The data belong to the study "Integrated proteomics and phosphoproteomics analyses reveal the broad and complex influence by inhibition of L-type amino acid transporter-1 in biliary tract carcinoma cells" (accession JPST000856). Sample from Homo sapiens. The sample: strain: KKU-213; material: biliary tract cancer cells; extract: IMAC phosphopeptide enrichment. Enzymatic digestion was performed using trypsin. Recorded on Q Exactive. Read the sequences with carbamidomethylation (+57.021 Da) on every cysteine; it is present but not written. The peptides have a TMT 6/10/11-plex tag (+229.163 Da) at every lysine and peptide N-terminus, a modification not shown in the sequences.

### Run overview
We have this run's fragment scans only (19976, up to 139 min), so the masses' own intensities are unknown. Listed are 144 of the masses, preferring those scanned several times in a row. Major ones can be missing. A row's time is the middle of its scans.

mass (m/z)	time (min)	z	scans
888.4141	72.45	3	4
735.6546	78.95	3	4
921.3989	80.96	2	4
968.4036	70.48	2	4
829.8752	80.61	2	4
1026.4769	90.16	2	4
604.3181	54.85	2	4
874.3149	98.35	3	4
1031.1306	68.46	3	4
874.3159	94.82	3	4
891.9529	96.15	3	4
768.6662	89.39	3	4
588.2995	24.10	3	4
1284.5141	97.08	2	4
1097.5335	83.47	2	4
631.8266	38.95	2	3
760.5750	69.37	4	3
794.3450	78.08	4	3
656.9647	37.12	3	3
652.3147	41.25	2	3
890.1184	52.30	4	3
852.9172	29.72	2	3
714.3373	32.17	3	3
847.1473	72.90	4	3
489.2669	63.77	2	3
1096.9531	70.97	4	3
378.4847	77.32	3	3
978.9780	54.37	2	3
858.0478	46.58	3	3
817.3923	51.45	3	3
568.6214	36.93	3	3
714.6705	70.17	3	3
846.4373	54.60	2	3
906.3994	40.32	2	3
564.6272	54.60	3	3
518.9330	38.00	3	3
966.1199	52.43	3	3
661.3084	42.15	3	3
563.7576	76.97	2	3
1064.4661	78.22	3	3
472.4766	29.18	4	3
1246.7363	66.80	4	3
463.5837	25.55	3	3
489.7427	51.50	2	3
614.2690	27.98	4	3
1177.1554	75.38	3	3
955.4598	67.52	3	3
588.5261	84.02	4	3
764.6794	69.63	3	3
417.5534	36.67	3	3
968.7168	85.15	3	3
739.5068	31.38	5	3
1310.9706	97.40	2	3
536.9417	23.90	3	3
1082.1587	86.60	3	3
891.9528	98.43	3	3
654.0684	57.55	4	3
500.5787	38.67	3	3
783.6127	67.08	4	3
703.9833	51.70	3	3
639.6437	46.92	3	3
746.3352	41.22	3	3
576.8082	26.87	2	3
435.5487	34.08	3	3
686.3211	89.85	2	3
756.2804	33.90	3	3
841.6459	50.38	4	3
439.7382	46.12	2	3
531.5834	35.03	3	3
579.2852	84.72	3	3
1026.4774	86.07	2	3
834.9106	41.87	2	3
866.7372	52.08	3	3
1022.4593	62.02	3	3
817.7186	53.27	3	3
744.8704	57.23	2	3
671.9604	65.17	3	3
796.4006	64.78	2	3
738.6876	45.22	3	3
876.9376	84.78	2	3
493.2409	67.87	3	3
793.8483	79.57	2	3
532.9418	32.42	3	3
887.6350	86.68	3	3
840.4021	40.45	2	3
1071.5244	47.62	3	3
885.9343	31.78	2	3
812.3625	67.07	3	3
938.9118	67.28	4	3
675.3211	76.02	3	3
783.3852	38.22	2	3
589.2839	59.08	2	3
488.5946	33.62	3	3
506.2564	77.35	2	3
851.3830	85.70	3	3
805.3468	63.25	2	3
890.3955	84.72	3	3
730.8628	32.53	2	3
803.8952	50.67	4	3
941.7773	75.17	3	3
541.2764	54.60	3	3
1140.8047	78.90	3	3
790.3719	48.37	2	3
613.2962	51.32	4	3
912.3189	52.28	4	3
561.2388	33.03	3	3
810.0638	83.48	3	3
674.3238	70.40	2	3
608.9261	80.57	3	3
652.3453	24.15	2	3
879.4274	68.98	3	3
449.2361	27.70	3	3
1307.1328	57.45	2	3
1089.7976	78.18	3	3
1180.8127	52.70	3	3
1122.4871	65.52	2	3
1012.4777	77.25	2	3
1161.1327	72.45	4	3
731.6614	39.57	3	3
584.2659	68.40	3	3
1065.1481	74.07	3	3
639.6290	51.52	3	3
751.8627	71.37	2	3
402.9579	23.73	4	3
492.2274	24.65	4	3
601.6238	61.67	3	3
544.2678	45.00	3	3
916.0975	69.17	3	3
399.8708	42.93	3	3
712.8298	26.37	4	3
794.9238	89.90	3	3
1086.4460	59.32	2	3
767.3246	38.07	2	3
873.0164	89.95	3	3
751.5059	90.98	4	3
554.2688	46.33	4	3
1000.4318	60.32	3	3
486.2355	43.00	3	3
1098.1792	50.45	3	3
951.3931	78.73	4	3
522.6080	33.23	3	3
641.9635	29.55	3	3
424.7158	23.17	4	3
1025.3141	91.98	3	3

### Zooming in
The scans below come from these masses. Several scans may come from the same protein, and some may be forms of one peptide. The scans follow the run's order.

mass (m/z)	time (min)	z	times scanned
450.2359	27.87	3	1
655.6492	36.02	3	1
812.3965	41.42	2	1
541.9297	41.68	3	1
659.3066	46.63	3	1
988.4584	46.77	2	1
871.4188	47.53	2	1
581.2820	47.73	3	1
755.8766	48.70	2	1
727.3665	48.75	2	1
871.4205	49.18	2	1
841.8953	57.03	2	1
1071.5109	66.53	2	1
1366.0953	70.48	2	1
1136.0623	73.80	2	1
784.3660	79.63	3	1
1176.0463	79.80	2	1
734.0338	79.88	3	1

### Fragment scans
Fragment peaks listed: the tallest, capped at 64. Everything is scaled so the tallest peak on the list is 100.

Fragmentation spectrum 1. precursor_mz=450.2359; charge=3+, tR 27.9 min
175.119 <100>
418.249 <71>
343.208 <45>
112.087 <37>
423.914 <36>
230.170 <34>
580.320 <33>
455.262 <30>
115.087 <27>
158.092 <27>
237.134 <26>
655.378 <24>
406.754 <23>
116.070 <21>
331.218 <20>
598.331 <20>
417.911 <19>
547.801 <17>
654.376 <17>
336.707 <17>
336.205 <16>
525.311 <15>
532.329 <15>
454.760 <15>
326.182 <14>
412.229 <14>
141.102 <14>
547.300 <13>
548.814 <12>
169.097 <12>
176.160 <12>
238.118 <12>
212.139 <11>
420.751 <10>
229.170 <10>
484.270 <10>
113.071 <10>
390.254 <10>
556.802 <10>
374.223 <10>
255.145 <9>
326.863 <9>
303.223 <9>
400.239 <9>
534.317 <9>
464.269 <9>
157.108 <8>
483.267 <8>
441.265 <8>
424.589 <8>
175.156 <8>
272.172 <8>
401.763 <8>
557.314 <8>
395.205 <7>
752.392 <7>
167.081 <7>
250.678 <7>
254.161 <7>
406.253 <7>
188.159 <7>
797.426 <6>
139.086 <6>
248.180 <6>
Interpreted peaks:
* 175.12 = y1 +R
* 343.21 = y3 +PA
* 331.22 = b1 +T
* 418.25 = b2 +S
* 336.21 = b4^2 +PR
* 157.11 = y1-H2O
* 158.09 = y1-NH3
* 326.18 = y3-NH3
* 412.23 = y4-H3PO4
* 483.27 = y5-H3PO4
* 580.32 = y6-H3PO4
* 400.24 = b2-H2O
* 654.38 = b4-NH3
* 454.76 = b7-H3PO4^2
* 303.22 = a1
* 390.25 = a2
* 112.09 = imm R-NH3
* 230.17 = cleaved tag
Putative IDs:
  TSPRPAS[Phospho]PAR	99%
From: Histone-lysine N-methyltransferase SETD1A (SETD1A, O15047)

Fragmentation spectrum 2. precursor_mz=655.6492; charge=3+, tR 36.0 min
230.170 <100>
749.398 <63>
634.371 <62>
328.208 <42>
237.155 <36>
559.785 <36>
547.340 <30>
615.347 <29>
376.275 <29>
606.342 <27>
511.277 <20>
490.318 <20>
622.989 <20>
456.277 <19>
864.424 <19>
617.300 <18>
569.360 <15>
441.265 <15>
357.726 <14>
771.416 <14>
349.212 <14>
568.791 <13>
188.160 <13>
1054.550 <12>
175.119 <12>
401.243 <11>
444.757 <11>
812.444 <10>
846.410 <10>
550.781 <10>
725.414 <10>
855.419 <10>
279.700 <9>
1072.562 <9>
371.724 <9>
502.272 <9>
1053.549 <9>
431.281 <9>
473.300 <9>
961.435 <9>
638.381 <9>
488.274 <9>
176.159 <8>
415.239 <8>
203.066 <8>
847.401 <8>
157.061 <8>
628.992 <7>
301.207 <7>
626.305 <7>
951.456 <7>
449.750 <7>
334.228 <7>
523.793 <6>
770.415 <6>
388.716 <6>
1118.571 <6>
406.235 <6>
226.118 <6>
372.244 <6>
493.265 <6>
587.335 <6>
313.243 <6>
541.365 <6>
Interpreted peaks:
* 376.28 = y1 +K
* 490.32 = y2 +N
* 547.34 = y3 +G
* 634.37 = y4 +S
* 749.40 = y5 +D
* 473.30 = b2 +SR
* 237.16 = b2^2
* 846.41 = y6-NH3
* 456.28 = b2-NH3
* 569.36 = b3-NH3
* 328.21 = b4-H3PO4^2
* 371.72 = b5-H3PO4^2
* 415.24 = b6-H3PO4^2
* 502.27 = b8-H3PO4^2
* 230.17 = cleaved tag
Putative IDs:
  SRLS[Phospho]SSSSNDSGNK picked at isotope +1	50%
From: Neuroblast differentiation-associated protein AHNAK (AHNAK, Q09666), if the peptide is right

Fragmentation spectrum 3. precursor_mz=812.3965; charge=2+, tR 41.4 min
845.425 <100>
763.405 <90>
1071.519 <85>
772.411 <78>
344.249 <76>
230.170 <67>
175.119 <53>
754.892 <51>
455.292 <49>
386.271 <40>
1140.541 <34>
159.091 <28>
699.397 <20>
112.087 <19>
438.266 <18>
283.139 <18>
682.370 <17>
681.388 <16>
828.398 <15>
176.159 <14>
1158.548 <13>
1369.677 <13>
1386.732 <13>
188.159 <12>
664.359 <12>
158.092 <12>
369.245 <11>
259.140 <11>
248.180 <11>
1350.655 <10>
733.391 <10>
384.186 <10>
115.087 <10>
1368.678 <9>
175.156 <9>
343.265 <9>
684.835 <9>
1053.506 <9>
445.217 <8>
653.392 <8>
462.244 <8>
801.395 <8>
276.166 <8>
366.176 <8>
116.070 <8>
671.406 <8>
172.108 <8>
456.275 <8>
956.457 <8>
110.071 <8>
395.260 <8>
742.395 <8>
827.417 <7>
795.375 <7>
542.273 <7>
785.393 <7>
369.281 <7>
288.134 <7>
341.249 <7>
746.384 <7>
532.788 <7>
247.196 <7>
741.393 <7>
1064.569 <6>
Interpreted peaks:
* 175.12 = y1 +R
* 276.17 = y2 +T
* 462.24 = y3 +W
* 845.43 = y7
* 1071.52 = y9 +PE
* 386.27 = b1 +R
* 158.09 = y1-NH3
* 259.14 = y2-NH3
* 445.22 = y3-NH3
* 366.18 = y6-NH3^2
* 827.42 = y7-H2O
* 828.40 = y7-NH3
* 956.46 = y8-H2O
* 1053.51 = y9-H2O
* 1140.54 = y10-H3PO4
* 455.29 = b2-H3PO4
* 681.39 = b4-H3PO4
* 1064.57 = b8-H3PO4
* 532.79 = b8-H3PO4^2
* 763.41 = p-H3PO4^2
* 283.14 = int PGQ
* 288.13 = int TW
* 384.19 = int PGQT
* 112.09 = imm R-NH3
* 159.09 = imm W
* 230.17 = cleaved tag
Putative IDs:
  RS[Phospho]PEPGQTWTR	95%
From: Neuroblast differentiation-associated protein AHNAK (AHNAK, Q09666)

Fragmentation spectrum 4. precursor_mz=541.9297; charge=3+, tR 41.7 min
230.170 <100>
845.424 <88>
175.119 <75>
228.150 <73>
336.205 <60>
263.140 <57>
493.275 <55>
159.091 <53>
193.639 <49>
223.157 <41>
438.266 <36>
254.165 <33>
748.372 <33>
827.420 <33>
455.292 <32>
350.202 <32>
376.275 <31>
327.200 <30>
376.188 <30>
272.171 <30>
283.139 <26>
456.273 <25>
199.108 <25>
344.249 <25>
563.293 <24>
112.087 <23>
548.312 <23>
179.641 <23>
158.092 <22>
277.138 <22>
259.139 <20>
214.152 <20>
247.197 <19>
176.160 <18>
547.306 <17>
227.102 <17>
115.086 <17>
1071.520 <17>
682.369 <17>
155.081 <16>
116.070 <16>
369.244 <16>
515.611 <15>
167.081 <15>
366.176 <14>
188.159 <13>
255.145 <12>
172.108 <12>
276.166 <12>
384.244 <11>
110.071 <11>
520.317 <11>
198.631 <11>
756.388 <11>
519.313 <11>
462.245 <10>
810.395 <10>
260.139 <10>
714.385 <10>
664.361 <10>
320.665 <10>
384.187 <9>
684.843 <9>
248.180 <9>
Same neutral mass as scan 3, in a different charge state and at about the same time. The peaks in common include that scan's y1, y2, y3, y7 and y9.
Interpreted peaks:
* 175.12 = y1 +R
* 276.17 = y2 +T
* 462.25 = y3 +W
* 563.29 = y4 +T
* 748.37 = y6 +GQ
* 845.42 = y7 +P
* 1071.52 = y9 +PE
* 193.64 = b1^2 +R
* 277.14 = b2^2 +S[Phospho]
* 158.09 = y1-NH3
* 259.14 = y2-NH3
* 366.18 = y6-NH3^2
* 827.42 = y7-H2O
* 455.29 = b2-H3PO4
* 228.15 = b2-H3PO4^2
* 283.14 = int PGQ
* 384.19 = int PGQT
* 112.09 = imm R-NH3
* 159.09 = imm W
* 230.17 = cleaved tag
Putative IDs:
  RS[Phospho]PEPGQTWTR	99%
From: Neuroblast differentiation-associated protein AHNAK (AHNAK, Q09666)

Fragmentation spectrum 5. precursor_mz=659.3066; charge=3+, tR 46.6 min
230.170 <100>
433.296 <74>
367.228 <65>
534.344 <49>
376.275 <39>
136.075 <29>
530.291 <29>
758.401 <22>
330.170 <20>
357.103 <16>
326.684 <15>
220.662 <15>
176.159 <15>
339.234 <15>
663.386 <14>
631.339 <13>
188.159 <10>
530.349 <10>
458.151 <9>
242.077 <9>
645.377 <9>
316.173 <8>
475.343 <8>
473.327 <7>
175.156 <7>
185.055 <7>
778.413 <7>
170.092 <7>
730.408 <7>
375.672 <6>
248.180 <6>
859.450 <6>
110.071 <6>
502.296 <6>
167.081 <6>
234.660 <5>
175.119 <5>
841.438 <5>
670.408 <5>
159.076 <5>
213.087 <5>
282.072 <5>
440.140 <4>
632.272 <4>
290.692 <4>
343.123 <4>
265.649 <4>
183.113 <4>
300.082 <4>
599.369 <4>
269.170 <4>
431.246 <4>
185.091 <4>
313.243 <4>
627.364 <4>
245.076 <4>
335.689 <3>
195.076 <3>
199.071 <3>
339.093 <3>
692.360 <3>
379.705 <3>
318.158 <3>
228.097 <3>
Interpreted peaks:
* 376.28 = y1 +K
* 433.30 = y2 +G
* 534.34 = y3 +T
* 663.39 = y4 +E
* 778.41 = y5 +D
* 367.23 = b1 +H
* 530.29 = b2 +Y
* 265.65 = b2^2
* 330.17 = b3^2 +E
* 758.40 = b4 +V
* 379.71 = b4^2
* 859.45 = b5 +T
* 645.38 = y4-H2O
* 841.44 = b5-H2O
* 339.23 = a1
* 502.30 = a2
* 631.34 = a3
* 730.41 = a4
* 159.08 = int TG
* 245.08 = int DE
* 110.07 = imm H
* 136.08 = imm Y
* 230.17 = cleaved tag
Putative IDs:
  HYEVTGS[Phospho]DDETGK	95%
From: Neuroblast differentiation-associated protein AHNAK (AHNAK, Q09666)

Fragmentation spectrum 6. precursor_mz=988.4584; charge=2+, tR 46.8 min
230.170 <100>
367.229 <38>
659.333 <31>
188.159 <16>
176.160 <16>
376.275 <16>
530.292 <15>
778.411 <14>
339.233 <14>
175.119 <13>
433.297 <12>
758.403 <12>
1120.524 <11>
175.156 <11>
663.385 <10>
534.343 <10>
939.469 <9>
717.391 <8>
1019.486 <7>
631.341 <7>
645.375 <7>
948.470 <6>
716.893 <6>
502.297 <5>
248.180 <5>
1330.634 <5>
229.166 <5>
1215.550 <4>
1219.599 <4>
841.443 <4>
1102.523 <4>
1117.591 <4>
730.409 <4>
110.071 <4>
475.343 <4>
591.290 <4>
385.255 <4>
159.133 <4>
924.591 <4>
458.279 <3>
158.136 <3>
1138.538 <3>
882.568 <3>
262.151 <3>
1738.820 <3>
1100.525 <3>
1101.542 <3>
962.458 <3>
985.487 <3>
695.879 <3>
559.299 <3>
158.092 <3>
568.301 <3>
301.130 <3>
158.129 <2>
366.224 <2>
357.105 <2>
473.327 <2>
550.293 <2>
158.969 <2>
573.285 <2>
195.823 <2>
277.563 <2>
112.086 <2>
The same neutral mass as scan 5, at another charge and at about the same time. Shared peaks include that scan's b1, b2, b4, y1, y2, y3, y4 and y5.
Interpreted peaks:
* 376.28 = y1 +K
* 433.30 = y2 +G
* 534.34 = y3 +T
* 663.39 = y4 +E
* 778.41 = y5 +D
* 367.23 = b1 +H
* 530.29 = b2 +Y
* 659.33 = b3 +E
* 758.40 = b4 +V
* 645.38 = y4-H2O
* 962.46 = y7-H3PO4
* 1019.49 = y8-H3PO4
* 1120.52 = y9-H3PO4
* 1219.60 = y10-H3PO4
* 841.44 = b5-H2O
* 985.49 = b7-H3PO4
* 1100.53 = b8-H3PO4
* 1215.55 = b9-H3PO4
* 339.23 = a1
* 502.30 = a2
* 631.34 = a3
* 730.41 = a4
* 939.47 = p-H3PO4^2
* 110.07 = imm H
* 230.17 = cleaved tag
Putative IDs:
  HYEVTGS[Phospho]DDETGK	95%
From: Neuroblast differentiation-associated protein AHNAK (AHNAK, Q09666)

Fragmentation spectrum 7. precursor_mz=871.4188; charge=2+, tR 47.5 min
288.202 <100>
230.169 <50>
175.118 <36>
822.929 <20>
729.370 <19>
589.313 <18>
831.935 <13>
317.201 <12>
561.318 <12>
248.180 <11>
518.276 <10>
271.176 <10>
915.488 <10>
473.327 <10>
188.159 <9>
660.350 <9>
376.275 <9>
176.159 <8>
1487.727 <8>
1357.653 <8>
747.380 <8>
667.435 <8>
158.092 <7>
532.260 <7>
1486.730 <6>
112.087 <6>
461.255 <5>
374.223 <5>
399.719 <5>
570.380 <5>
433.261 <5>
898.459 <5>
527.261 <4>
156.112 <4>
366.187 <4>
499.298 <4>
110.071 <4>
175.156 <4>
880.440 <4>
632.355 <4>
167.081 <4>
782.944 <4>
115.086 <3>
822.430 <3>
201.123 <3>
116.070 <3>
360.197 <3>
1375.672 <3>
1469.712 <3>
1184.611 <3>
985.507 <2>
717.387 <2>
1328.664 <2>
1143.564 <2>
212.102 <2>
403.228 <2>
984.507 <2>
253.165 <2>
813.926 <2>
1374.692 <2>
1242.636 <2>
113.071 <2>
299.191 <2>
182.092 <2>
Interpreted peaks:
* 175.12 = y1 +R
* 288.20 = y2 +I
* 403.23 = y3 +D
* 717.39 = y7
* 915.49 = y9 +PT
* 317.20 = b1 +S
* 374.22 = b2 +G
* 461.26 = b3 +S
* 518.28 = b4 +G
* 589.31 = b5 +A
* 660.35 = b6 +A
* 158.09 = y1-NH3
* 271.18 = y2-NH3
* 898.46 = y9-NH3
* 729.37 = b7-H3PO4
* 433.26 = a3
* 561.32 = a5
* 632.36 = a6
* 822.43 = p-H3PO4^2
* 112.09 = imm R-NH3
* 230.17 = cleaved tag
Putative IDs:
  SGSGAAS[Phospho]PTGSAVDIR	98%
From: Neuroblast differentiation-associated protein AHNAK (AHNAK, Q09666)

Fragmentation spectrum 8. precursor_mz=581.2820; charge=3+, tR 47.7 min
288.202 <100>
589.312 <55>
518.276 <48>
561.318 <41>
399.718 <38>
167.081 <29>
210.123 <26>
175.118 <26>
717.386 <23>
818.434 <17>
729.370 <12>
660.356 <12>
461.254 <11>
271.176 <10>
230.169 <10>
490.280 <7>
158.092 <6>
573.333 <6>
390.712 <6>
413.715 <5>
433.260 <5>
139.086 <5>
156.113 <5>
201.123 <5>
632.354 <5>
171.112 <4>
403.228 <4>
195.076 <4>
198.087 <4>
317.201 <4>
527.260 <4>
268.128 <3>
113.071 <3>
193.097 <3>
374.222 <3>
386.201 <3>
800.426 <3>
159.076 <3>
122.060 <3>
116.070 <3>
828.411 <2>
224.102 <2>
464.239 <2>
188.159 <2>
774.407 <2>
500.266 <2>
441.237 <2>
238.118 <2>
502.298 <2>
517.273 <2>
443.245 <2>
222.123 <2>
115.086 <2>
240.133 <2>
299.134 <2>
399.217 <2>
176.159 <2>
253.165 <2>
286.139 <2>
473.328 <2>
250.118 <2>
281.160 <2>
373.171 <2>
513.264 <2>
The same neutral mass as scan 7, at another charge and at about the same time. The peaks in common include scan 7's b3, b4, b5, b6, y1, y2, y3 and y7.
Interpreted peaks:
* 175.12 = y1 +R
* 288.20 = y2 +I
* 403.23 = y3 +D
* 502.30 = y4 +V
* 573.33 = y5 +A
* 717.39 = y7 +GS
* 818.43 = y8 +T
* 317.20 = b1 +S
* 374.22 = b2 +G
* 461.25 = b3 +S
* 518.28 = b4 +G
* 589.31 = b5 +A
* 660.36 = b6 +A
* 158.09 = y1-NH3
* 271.18 = y2-NH3
* 386.20 = y3-NH3
* 800.43 = y8-H2O
* 443.25 = b3-H2O
* 500.27 = b4-H2O
* 729.37 = b7-H3PO4
* 433.26 = a3
* 490.28 = a4
* 561.32 = a5
* 632.35 = a6
* 159.08 = int TG
* 171.11 = int AV
* 286.14 = int AVD
* 373.17 = int SAVD
* 513.26 = int PTGSAV
* 230.17 = cleaved tag
Putative IDs:
  SGSGAAS[Phospho]PTGSAVDIR	99%
From: Neuroblast differentiation-associated protein AHNAK (AHNAK, Q09666)

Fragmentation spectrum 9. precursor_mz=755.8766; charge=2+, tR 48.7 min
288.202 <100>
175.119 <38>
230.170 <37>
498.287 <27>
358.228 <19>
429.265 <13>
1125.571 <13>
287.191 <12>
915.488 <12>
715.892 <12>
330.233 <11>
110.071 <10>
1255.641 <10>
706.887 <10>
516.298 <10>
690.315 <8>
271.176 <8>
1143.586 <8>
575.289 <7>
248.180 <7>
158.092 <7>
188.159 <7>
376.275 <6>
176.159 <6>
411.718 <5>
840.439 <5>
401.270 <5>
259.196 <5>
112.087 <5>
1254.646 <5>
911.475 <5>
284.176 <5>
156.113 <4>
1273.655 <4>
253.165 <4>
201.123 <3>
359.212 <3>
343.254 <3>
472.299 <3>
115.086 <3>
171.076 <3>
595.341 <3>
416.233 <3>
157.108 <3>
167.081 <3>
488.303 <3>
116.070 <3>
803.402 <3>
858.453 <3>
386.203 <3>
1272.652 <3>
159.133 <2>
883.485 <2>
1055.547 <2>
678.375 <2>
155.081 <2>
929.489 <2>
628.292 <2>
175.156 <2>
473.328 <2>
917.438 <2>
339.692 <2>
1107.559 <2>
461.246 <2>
Compared with scan 7, this peptide measures about 231.08 Da lighter. The peaks in common include that scan's y1, y2 and y9. Moved by the same mass: scan 7's b4 to 287.19 (b1 here), b5 to 358.23 (b2 here), b6 to 429.27 (b3 here).
Interpreted peaks:
* 175.12 = y1 +R
* 288.20 = y2 +I
* 915.49 = y9
* 287.19 = b1 +G
* 358.23 = b2 +A
* 429.27 = b3 +A
* 157.11 = y1-H2O
* 158.09 = y1-NH3
* 271.18 = y2-NH3
* 386.20 = y3-NH3
* 1055.55 = y11-H3PO4
* 498.29 = b4-H3PO4
* 595.34 = b5-H3PO4
* 840.44 = b8-H3PO4
* 911.48 = b9-H3PO4
* 1125.57 = b11-H3PO4
* 259.20 = a1
* 330.23 = a2
* 401.27 = a3
* 706.89 = p-H3PO4^2
* 112.09 = imm R-NH3
* 230.17 = cleaved tag
Putative IDs:
  GAAS[Phospho]PTGSAVDIR	90%
  GAASPTGS[Phospho]AVDIR	5%
Localization is not certain.
From: Neuroblast differentiation-associated protein AHNAK (AHNAK, Q09666)

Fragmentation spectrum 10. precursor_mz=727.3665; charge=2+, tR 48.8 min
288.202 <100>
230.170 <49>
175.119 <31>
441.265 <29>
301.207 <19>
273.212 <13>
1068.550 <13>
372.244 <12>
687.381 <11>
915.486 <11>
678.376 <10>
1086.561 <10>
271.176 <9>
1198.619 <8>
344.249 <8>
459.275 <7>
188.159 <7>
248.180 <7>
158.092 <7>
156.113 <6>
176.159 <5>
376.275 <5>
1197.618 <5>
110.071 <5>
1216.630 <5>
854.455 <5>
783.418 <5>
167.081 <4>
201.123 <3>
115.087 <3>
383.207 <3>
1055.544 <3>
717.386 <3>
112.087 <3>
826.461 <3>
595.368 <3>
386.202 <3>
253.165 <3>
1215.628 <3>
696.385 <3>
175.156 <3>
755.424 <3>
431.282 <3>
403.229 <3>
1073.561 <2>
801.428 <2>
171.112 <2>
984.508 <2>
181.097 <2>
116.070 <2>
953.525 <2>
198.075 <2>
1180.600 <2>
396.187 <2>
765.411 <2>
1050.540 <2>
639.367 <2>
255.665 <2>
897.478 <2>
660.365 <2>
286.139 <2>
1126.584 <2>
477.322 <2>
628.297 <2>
Relative to scan 9, the neutral mass is about 57.02 Da lighter. Recurring here: scan 9's y1, y2 and y9. Moved by the same mass: scan 9's b2 to 301.21 (b1 here), b3 to 372.24 (b2 here).
Interpreted peaks:
* 175.12 = y1 +R
* 288.20 = y2 +I
* 403.23 = y3 +D
* 660.37 = y6 +SAV
* 717.39 = y7 +G
* 915.49 = y9 +PT
* 301.21 = b1 +A
* 372.24 = b2 +A
* 158.09 = y1-NH3
* 271.18 = y2-NH3
* 386.20 = y3-NH3
* 897.48 = y9-H2O
* 984.51 = y10-H3PO4
* 1055.54 = y11-H3PO4
* 441.27 = b3-H3PO4
* 639.37 = b5-H3PO4
* 696.39 = b6-H3PO4
* 783.42 = b7-H3PO4
* 854.46 = b8-H3PO4
* 953.53 = b9-H3PO4
* 1068.55 = b10-H3PO4
* 273.21 = a1
* 344.25 = a2
* 678.38 = p-H3PO4^2
* 171.11 = int AV
* 286.14 = int AVD
* 112.09 = imm R-NH3
* 230.17 = cleaved tag
Putative IDs:
  AAS[Phospho]PTGSAVDIR	95%
From: Neuroblast differentiation-associated protein AHNAK (AHNAK, Q09666)

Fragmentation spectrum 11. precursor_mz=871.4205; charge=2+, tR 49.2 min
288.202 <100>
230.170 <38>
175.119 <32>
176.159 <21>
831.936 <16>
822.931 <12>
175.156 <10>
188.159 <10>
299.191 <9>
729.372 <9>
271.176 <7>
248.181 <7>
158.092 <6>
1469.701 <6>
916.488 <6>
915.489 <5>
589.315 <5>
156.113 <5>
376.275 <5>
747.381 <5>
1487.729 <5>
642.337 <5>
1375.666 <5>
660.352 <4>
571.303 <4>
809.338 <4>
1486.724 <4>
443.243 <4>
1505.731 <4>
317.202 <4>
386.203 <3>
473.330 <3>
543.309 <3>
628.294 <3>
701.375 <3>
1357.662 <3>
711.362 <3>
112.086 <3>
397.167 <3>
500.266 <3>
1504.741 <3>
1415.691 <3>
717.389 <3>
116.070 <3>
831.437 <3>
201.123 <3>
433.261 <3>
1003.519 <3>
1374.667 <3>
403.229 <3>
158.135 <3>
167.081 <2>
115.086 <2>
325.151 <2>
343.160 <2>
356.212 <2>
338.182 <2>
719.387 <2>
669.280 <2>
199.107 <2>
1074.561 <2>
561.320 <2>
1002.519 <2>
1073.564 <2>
Same neutral mass as scan 8, at another charge. A modification may sit on another residue here, which would move the fragments between the two sites. Shared peaks include scan 8's y1, y2, y3 and y7.
Interpreted peaks:
* 175.12 = y1 +R
* 288.20 = y2 +I
* 403.23 = y3 +D
* 717.39 = y7
* 915.49 = y9 +PT
* 1002.52 = y10 +S
* 1073.56 = y11 +A
* 397.17 = b1 +S[Phospho]
* 669.28 = b5
* 158.09 = y1-NH3
* 271.18 = y2-NH3
* 386.20 = y3-NH3
* 356.21 = b2-H3PO4
* 443.24 = b3-H3PO4
* 500.27 = b4-H3PO4
* 571.30 = b5-H3PO4
* 642.34 = b6-H3PO4
* 729.37 = b7-H3PO4
* 809.34 = b7-H2O
* 199.11 = int PT
* 343.16 = int SPTG
* 112.09 = imm R-NH3
* 230.17 = cleaved tag
* 1003.52 = y10 isotope
* 1074.56 = y11 isotope
Putative IDs:
  S[Phospho]GSGAASPTGSAVDIR	75%
  SGS[Phospho]GAASPTGSAVDIR	20%
Localization is not certain.
From: Neuroblast differentiation-associated protein AHNAK (AHNAK, Q09666)

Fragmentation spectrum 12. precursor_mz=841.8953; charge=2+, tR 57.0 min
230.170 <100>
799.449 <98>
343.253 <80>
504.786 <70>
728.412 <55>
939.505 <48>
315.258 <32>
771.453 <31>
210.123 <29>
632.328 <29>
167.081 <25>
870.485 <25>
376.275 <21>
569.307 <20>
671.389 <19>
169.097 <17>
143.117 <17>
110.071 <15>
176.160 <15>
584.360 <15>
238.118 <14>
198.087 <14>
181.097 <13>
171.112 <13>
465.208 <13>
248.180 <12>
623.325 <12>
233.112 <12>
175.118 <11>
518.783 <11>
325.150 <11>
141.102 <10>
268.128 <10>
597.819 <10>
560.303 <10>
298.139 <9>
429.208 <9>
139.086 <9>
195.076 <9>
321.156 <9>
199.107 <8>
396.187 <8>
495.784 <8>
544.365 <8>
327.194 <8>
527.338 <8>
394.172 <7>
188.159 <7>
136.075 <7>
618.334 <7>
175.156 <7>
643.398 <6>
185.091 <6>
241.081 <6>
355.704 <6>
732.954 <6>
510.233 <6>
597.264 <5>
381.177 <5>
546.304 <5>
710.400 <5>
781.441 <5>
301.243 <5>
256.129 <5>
Interpreted peaks:
* 233.11 = y2 +VD
* 343.25 = b1 +L
* 527.34 = b3 +PS
* 584.36 = b4 +G
* 671.39 = b5 +S
* 728.41 = b6 +G
* 799.45 = b7 +A
* 870.49 = b8 +A
* 710.40 = b6-H2O
* 781.44 = b7-H2O
* 939.51 = b9-H3PO4
* 315.26 = a1
* 643.40 = a5
* 771.45 = a7
* 238.12 = int PTG-H2O
* 256.13 = int PTG
* 230.17 = cleaved tag
Putative IDs:
  LPSGSGAAS[Phospho]PTGSAVD	98%
From: Neuroblast differentiation-associated protein AHNAK (AHNAK, Q09666)

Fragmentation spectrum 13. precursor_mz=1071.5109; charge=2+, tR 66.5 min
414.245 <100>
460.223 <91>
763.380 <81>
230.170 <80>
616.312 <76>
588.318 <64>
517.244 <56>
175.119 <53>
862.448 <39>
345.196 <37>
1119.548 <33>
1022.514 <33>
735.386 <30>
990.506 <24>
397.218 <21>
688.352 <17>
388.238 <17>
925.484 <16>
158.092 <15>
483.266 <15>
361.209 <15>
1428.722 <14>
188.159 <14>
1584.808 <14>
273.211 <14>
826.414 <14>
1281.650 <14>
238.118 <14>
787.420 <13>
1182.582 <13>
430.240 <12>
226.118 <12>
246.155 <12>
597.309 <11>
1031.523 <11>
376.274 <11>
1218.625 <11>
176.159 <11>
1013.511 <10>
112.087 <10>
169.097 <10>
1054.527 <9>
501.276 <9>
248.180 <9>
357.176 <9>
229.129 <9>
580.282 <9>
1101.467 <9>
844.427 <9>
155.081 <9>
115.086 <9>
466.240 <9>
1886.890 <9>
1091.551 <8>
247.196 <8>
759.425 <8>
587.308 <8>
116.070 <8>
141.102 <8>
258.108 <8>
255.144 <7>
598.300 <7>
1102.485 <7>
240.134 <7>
Interpreted peaks:
* 175.12 = y1 +R
* 246.16 = y2 +A
* 414.25 = y4 +PA
* 345.20 = b1 +D
* 460.22 = b2 +D
* 517.24 = b3 +G
* 616.31 = b4 +V
* 763.38 = b5 +F
* 862.45 = b6 +V
* 990.51 = b7 +Q
* 1119.55 = b8 +E
* 1218.63 = b9 +V
* 158.09 = y1-NH3
* 229.13 = y2-NH3
* 397.22 = y4-NH3
* 483.27 = y5-H3PO4
* 597.31 = y6-H3PO4
* 826.41 = y8-H3PO4
* 925.48 = y9-H3PO4
* 1054.53 = y10-H3PO4
* 1182.58 = y11-H3PO4
* 1281.65 = y12-H3PO4
* 1428.72 = y13-H3PO4
* 1584.81 = y15-H3PO4
* 598.30 = b4-H2O
* 588.32 = a4
* 735.39 = a5
* 1091.55 = a8
* 1022.51 = p-H3PO4^2
* 141.10 = int PA-CO
* 169.10 = int PA
* 240.13 = int PAA
* 258.11 = int QE
* 357.18 = int VQE
* 112.09 = imm R-NH3
* 230.17 = cleaved tag
Putative IDs:
  DDGVFVQEVTQNS[Phospho]PAAR	95%
From: Neuroblast differentiation-associated protein AHNAK (AHNAK, Q09666)

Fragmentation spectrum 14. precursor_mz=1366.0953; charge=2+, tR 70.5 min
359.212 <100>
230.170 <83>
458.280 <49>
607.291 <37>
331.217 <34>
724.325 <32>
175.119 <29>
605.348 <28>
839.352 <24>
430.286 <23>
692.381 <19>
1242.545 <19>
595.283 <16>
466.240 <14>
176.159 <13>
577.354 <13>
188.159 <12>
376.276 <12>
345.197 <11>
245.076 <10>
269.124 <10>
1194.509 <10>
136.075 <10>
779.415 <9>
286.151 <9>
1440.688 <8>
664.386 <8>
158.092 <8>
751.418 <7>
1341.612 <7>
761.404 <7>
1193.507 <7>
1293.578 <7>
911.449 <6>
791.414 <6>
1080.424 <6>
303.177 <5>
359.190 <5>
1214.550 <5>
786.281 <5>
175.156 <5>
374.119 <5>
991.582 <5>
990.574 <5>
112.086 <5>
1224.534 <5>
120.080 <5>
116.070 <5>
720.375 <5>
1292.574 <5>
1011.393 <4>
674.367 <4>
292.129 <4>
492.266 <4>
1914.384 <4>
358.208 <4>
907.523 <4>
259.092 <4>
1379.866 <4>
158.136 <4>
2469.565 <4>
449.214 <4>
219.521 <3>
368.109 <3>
Interpreted peaks:
* 175.12 = y1 +R
* 303.18 = y2 +Q
* 466.24 = y3 +Y
* 595.28 = y4 +E
* 724.33 = y5 +E
* 839.35 = y6 +D
* 1011.39 = y8 +GD
* 359.21 = b1 +E
* 458.28 = b2 +V
* 605.35 = b3 +F
* 692.38 = b4 +S
* 779.42 = b5 +S
* 1242.55 = b9
* 1341.61 = b10 +V
* 1440.69 = b11 +V
* 158.09 = y1-NH3
* 286.15 = y2-NH3
* 449.21 = y3-NH3
* 1080.42 = y9-H3PO4
* 1193.51 = y10-H3PO4
* 1292.57 = y11-H3PO4
* 674.37 = b4-H2O
* 761.40 = b5-H2O
* 1224.53 = b9-H2O
* 331.22 = a1
* 430.29 = a2
* 577.35 = a3
* 664.39 = a4
* 751.42 = a5
* 1214.55 = a9
* 245.08 = int DE
* 259.09 = int EE
* 292.13 = int YQ
* 374.12 = int DEE
* 112.09 = imm R-NH3
* 120.08 = imm F
* 136.08 = imm Y
* 230.17 = cleaved tag
* 1194.51 = y10-H3PO4 isotope
* 1293.58 = y11-H3PO4 isotope
Putative IDs:
  EVFSSCSSEVVLS[Phospho]GDDEEYQR	90%
From: Neuroblast differentiation-associated protein AHNAK (AHNAK, Q09666)

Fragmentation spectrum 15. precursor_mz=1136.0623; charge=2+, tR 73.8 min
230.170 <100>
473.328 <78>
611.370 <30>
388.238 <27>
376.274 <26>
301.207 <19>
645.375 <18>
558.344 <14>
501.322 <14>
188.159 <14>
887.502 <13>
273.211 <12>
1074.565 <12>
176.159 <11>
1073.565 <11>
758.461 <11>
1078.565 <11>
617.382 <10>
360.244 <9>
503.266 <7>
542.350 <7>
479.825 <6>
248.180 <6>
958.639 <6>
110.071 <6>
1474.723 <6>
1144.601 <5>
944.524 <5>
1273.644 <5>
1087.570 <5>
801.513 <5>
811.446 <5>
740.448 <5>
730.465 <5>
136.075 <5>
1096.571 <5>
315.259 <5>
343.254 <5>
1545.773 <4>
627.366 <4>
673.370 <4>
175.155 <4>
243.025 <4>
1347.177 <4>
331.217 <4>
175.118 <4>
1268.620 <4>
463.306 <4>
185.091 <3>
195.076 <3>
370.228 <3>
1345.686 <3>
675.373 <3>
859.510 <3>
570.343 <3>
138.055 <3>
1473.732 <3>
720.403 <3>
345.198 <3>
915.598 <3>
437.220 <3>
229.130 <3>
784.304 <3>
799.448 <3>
Interpreted peaks:
* 376.27 = y1 +K
* 473.33 = y2 +P
* 301.21 = b1 +A
* 388.24 = b2 +S
* 501.32 = b3 +L
* 558.34 = b4 +G
* 645.38 = b5 +S
* 758.46 = b6 +L
* 887.50 = b7 +E
* 944.52 = b8 +G
* 1073.57 = b9 +E
* 1144.60 = b10 +A
* 1273.64 = b11 +E
* 1473.73 = b13 +AE
* 542.35 = y3-H3PO4
* 370.23 = b2-H2O
* 627.37 = b5-H2O
* 740.45 = b6-H2O
* 273.21 = a1
* 360.24 = a2
* 617.38 = a5
* 730.47 = a6
* 859.51 = a7
* 230.17 = cleaved tag
* 1074.57 = b9 isotope
Putative IDs:
  ASLGSLEGEAEAEASS[Phospho]PK	95%
From: Neuroblast differentiation-associated protein AHNAK (AHNAK, Q09666)

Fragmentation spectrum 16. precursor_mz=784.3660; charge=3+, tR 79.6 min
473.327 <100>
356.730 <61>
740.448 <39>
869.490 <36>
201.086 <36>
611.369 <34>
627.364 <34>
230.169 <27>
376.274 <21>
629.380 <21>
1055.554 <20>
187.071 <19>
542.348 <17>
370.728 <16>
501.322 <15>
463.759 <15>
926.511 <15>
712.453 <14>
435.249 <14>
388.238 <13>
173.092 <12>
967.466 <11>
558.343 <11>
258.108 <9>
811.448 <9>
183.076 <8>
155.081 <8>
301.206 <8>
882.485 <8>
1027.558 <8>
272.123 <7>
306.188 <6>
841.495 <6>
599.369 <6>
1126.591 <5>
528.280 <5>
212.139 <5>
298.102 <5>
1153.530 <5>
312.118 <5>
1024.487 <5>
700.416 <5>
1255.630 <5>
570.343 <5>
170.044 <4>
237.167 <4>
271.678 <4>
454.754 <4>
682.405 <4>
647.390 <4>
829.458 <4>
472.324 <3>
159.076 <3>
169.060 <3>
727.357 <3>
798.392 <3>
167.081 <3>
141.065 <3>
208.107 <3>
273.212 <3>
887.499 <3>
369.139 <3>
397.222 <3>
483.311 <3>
Against scan 15, this peptide measures about 79.97 Da heavier. The peaks in common include that scan's b1, b2, b3, b4, y1 and y2. Moved by the same mass: that scan's b7 to 967.47, b8 to 1024.49, b9 to 1153.53.
Interpreted peaks:
* 376.27 = y1 +K
* 473.33 = y2 +P
* 237.17 = y2^2
* 727.36 = y4 +SS[Phospho]
* 798.39 = y5 +A
* 301.21 = b1 +A
* 388.24 = b2 +S
* 501.32 = b3 +L
* 558.34 = b4 +G
* 967.47 = b7 +S[Phospho]LE
* 1024.49 = b8 +G
* 1153.53 = b9 +E
* 542.35 = y3-H3PO4
* 271.68 = y3-H3PO4^2
* 629.38 = y4-H3PO4
* 700.42 = y5-H3PO4
* 829.46 = y6-H3PO4
* 483.31 = b3-H2O
* 627.36 = b5-H3PO4
* 740.45 = b6-H3PO4
* 869.49 = b7-H3PO4
* 926.51 = b8-H3PO4
* 1055.55 = b9-H3PO4
* 1126.59 = b10-H3PO4
* 1255.63 = b11-H3PO4
* 273.21 = a1
* 141.07 = int AS-H2O
* 159.08 = int AS
* 169.06 = int EG-H2O
* 173.09 = int EA-CO
* 183.08 = int EA-H2O
* 187.07 = int EG
* 201.09 = int EA
* 258.11 = int GEA
* 272.12 = int AEA
* 230.17 = cleaved tag
Putative IDs:
  ASLGS[Phospho]LEGEAEAEASS[Phospho]PK	99%
From: Neuroblast differentiation-associated protein AHNAK (AHNAK, Q09666)

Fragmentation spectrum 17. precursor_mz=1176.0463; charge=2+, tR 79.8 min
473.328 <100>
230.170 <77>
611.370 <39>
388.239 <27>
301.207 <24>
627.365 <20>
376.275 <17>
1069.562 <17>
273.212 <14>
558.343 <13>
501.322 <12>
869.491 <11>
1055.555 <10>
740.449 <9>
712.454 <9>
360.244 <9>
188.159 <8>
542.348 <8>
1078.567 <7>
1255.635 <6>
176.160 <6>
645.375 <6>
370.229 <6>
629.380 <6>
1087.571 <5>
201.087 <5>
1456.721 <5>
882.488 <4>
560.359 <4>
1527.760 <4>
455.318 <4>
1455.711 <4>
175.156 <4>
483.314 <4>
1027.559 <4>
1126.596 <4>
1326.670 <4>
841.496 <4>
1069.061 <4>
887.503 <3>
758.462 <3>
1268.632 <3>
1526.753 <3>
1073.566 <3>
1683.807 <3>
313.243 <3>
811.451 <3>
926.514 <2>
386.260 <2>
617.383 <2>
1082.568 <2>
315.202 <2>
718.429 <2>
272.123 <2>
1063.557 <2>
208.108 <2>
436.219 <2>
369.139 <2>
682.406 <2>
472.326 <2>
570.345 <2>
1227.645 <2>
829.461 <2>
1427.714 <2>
The same neutral mass as scan 16, at another charge and at about the same time. A modification may sit on another residue here, which would move the fragments between the two sites. The peaks in common include that scan's b1, b2, b3, b4, y1 and y2.
Interpreted peaks:
* 376.28 = y1 +K
* 473.33 = y2 +P
* 560.36 = y3 +S
* 301.21 = b1 +A
* 388.24 = b2 +S
* 501.32 = b3 +L
* 558.34 = b4 +G
* 455.32 = y2-H2O
* 542.35 = y3-H2O
* 629.38 = y4-H3PO4
* 829.46 = y6-H3PO4
* 370.23 = b2-H2O
* 483.31 = b3-H2O
* 627.37 = b5-H3PO4
* 740.45 = b6-H3PO4
* 869.49 = b7-H3PO4
* 926.51 = b8-H3PO4
* 1055.56 = b9-H3PO4
* 1126.60 = b10-H3PO4
* 1255.64 = b11-H3PO4
* 1326.67 = b12-H3PO4
* 1455.71 = b13-H3PO4
* 1526.75 = b14-H3PO4
* 273.21 = a1
* 360.24 = a2
* 201.09 = int EA
* 272.12 = int AEA
* 230.17 = cleaved tag
* 1456.72 = b13-H3PO4 isotope
* 1527.76 = b14-H3PO4 isotope
Putative IDs:
  ASLGS[Phospho]LEGEAEAEAS[Phospho]SPK	65%
  ASLGS[Phospho]LEGEAEAEASS[Phospho]PK	30%
Localization is not certain.
From: Neuroblast differentiation-associated protein AHNAK (AHNAK, Q09666)

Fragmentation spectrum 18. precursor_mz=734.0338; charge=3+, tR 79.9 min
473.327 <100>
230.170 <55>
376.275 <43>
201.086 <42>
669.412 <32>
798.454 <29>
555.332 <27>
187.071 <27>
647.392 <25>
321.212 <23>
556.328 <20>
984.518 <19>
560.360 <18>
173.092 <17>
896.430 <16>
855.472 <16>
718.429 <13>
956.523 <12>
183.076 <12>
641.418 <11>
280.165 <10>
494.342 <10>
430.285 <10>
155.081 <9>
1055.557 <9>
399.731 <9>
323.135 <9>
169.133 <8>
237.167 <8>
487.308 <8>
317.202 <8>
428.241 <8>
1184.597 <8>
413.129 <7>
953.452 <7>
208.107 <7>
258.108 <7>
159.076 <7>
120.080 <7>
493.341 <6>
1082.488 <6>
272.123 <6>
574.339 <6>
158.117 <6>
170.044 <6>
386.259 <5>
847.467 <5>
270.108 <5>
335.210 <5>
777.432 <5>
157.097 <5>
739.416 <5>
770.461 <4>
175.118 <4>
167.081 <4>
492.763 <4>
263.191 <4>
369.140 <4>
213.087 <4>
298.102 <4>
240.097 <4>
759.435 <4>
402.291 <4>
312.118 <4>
Compared with scan 15, the neutral mass is about 71.03 Da lighter. The peaks in common include scan 15's y1 and y2. Shifted by that mass: scan 15's b2 to 317.20 (b1 here), b3 to 430.29 (b2 here), b4 to 487.31 (b3 here).
Interpreted peaks:
* 376.28 = y1 +K
* 473.33 = y2 +P
* 237.17 = y2^2
* 560.36 = y3 +S
* 647.39 = y4 +S
* 718.43 = y5 +A
* 847.47 = y6 +E
* 317.20 = b1 +S
* 430.29 = b2 +L
* 487.31 = b3 +G
* 896.43 = b6 +S[Phospho]LE
* 953.45 = b7 +G
* 1082.49 = b8 +E
* 556.33 = b4-H3PO4
* 669.41 = b5-H3PO4
* 798.45 = b6-H3PO4
* 855.47 = b7-H3PO4
* 984.52 = b8-H3PO4
* 1055.56 = b9-H3PO4
* 1184.60 = b10-H3PO4
* 402.29 = a2
* 159.08 = int AS
* 173.09 = int EA-CO
* 183.08 = int EA-H2O
* 187.07 = int EG
* 201.09 = int EA
* 240.10 = int GEA-H2O
* 258.11 = int GEA
* 272.12 = int AEA
* 230.17 = cleaved tag
Putative IDs:
  SLGS[Phospho]LEGEAEAEASSPK	99%
From: Neuroblast differentiation-associated protein AHNAK (AHNAK, Q09666)

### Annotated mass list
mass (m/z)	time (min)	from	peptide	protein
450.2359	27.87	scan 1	TSPRPAS[Phospho]PAR	SETD1A
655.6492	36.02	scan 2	SRLS[Phospho]SSSSNDSGNK picked at isotope +1 (uncertain)	AHNAK, if the peptide is right
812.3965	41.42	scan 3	RS[Phospho]PEPGQTWTR	AHNAK
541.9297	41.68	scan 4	RS[Phospho]PEPGQTWTR	AHNAK
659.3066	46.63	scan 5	HYEVTGS[Phospho]DDETGK	AHNAK
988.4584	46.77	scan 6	HYEVTGS[Phospho]DDETGK	AHNAK
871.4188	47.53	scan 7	SGSGAAS[Phospho]PTGSAVDIR	AHNAK
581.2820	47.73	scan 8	SGSGAAS[Phospho]PTGSAVDIR	AHNAK
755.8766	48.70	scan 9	GAAS[Phospho]PTGSAVDIR (site uncertain)	AHNAK
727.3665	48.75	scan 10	AAS[Phospho]PTGSAVDIR	AHNAK
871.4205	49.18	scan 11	S[Phospho]GSGAASPTGSAVDIR (site uncertain)	AHNAK
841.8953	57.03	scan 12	LPSGSGAAS[Phospho]PTGSAVD	AHNAK
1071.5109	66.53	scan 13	DDGVFVQEVTQNS[Phospho]PAAR	AHNAK
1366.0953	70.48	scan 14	EVFSSCSSEVVLS[Phospho]GDDEEYQR	AHNAK
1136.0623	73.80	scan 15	ASLGSLEGEAEAEASS[Phospho]PK	AHNAK
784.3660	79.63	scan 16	ASLGS[Phospho]LEGEAEAEASS[Phospho]PK	AHNAK
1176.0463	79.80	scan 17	ASLGS[Phospho]LEGEAEAEAS[Phospho]SPK (site uncertain)	AHNAK
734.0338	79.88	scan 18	SLGS[Phospho]LEGEAEAEASSPK	AHNAK

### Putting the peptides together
- Scans 3, 4, 5, 6, 7, 8, 9, 10, 11, 12, 13, 14, 15, 16, 17 and 18: 10 peptides of Neuroblast differentiation-associated protein AHNAK (AHNAK, Q09666). These scans cover residues 29-45, 92-123, 208-225, 5748-5765 and 5835-5847 of its 5890 residues. Scan 2 may belong here too.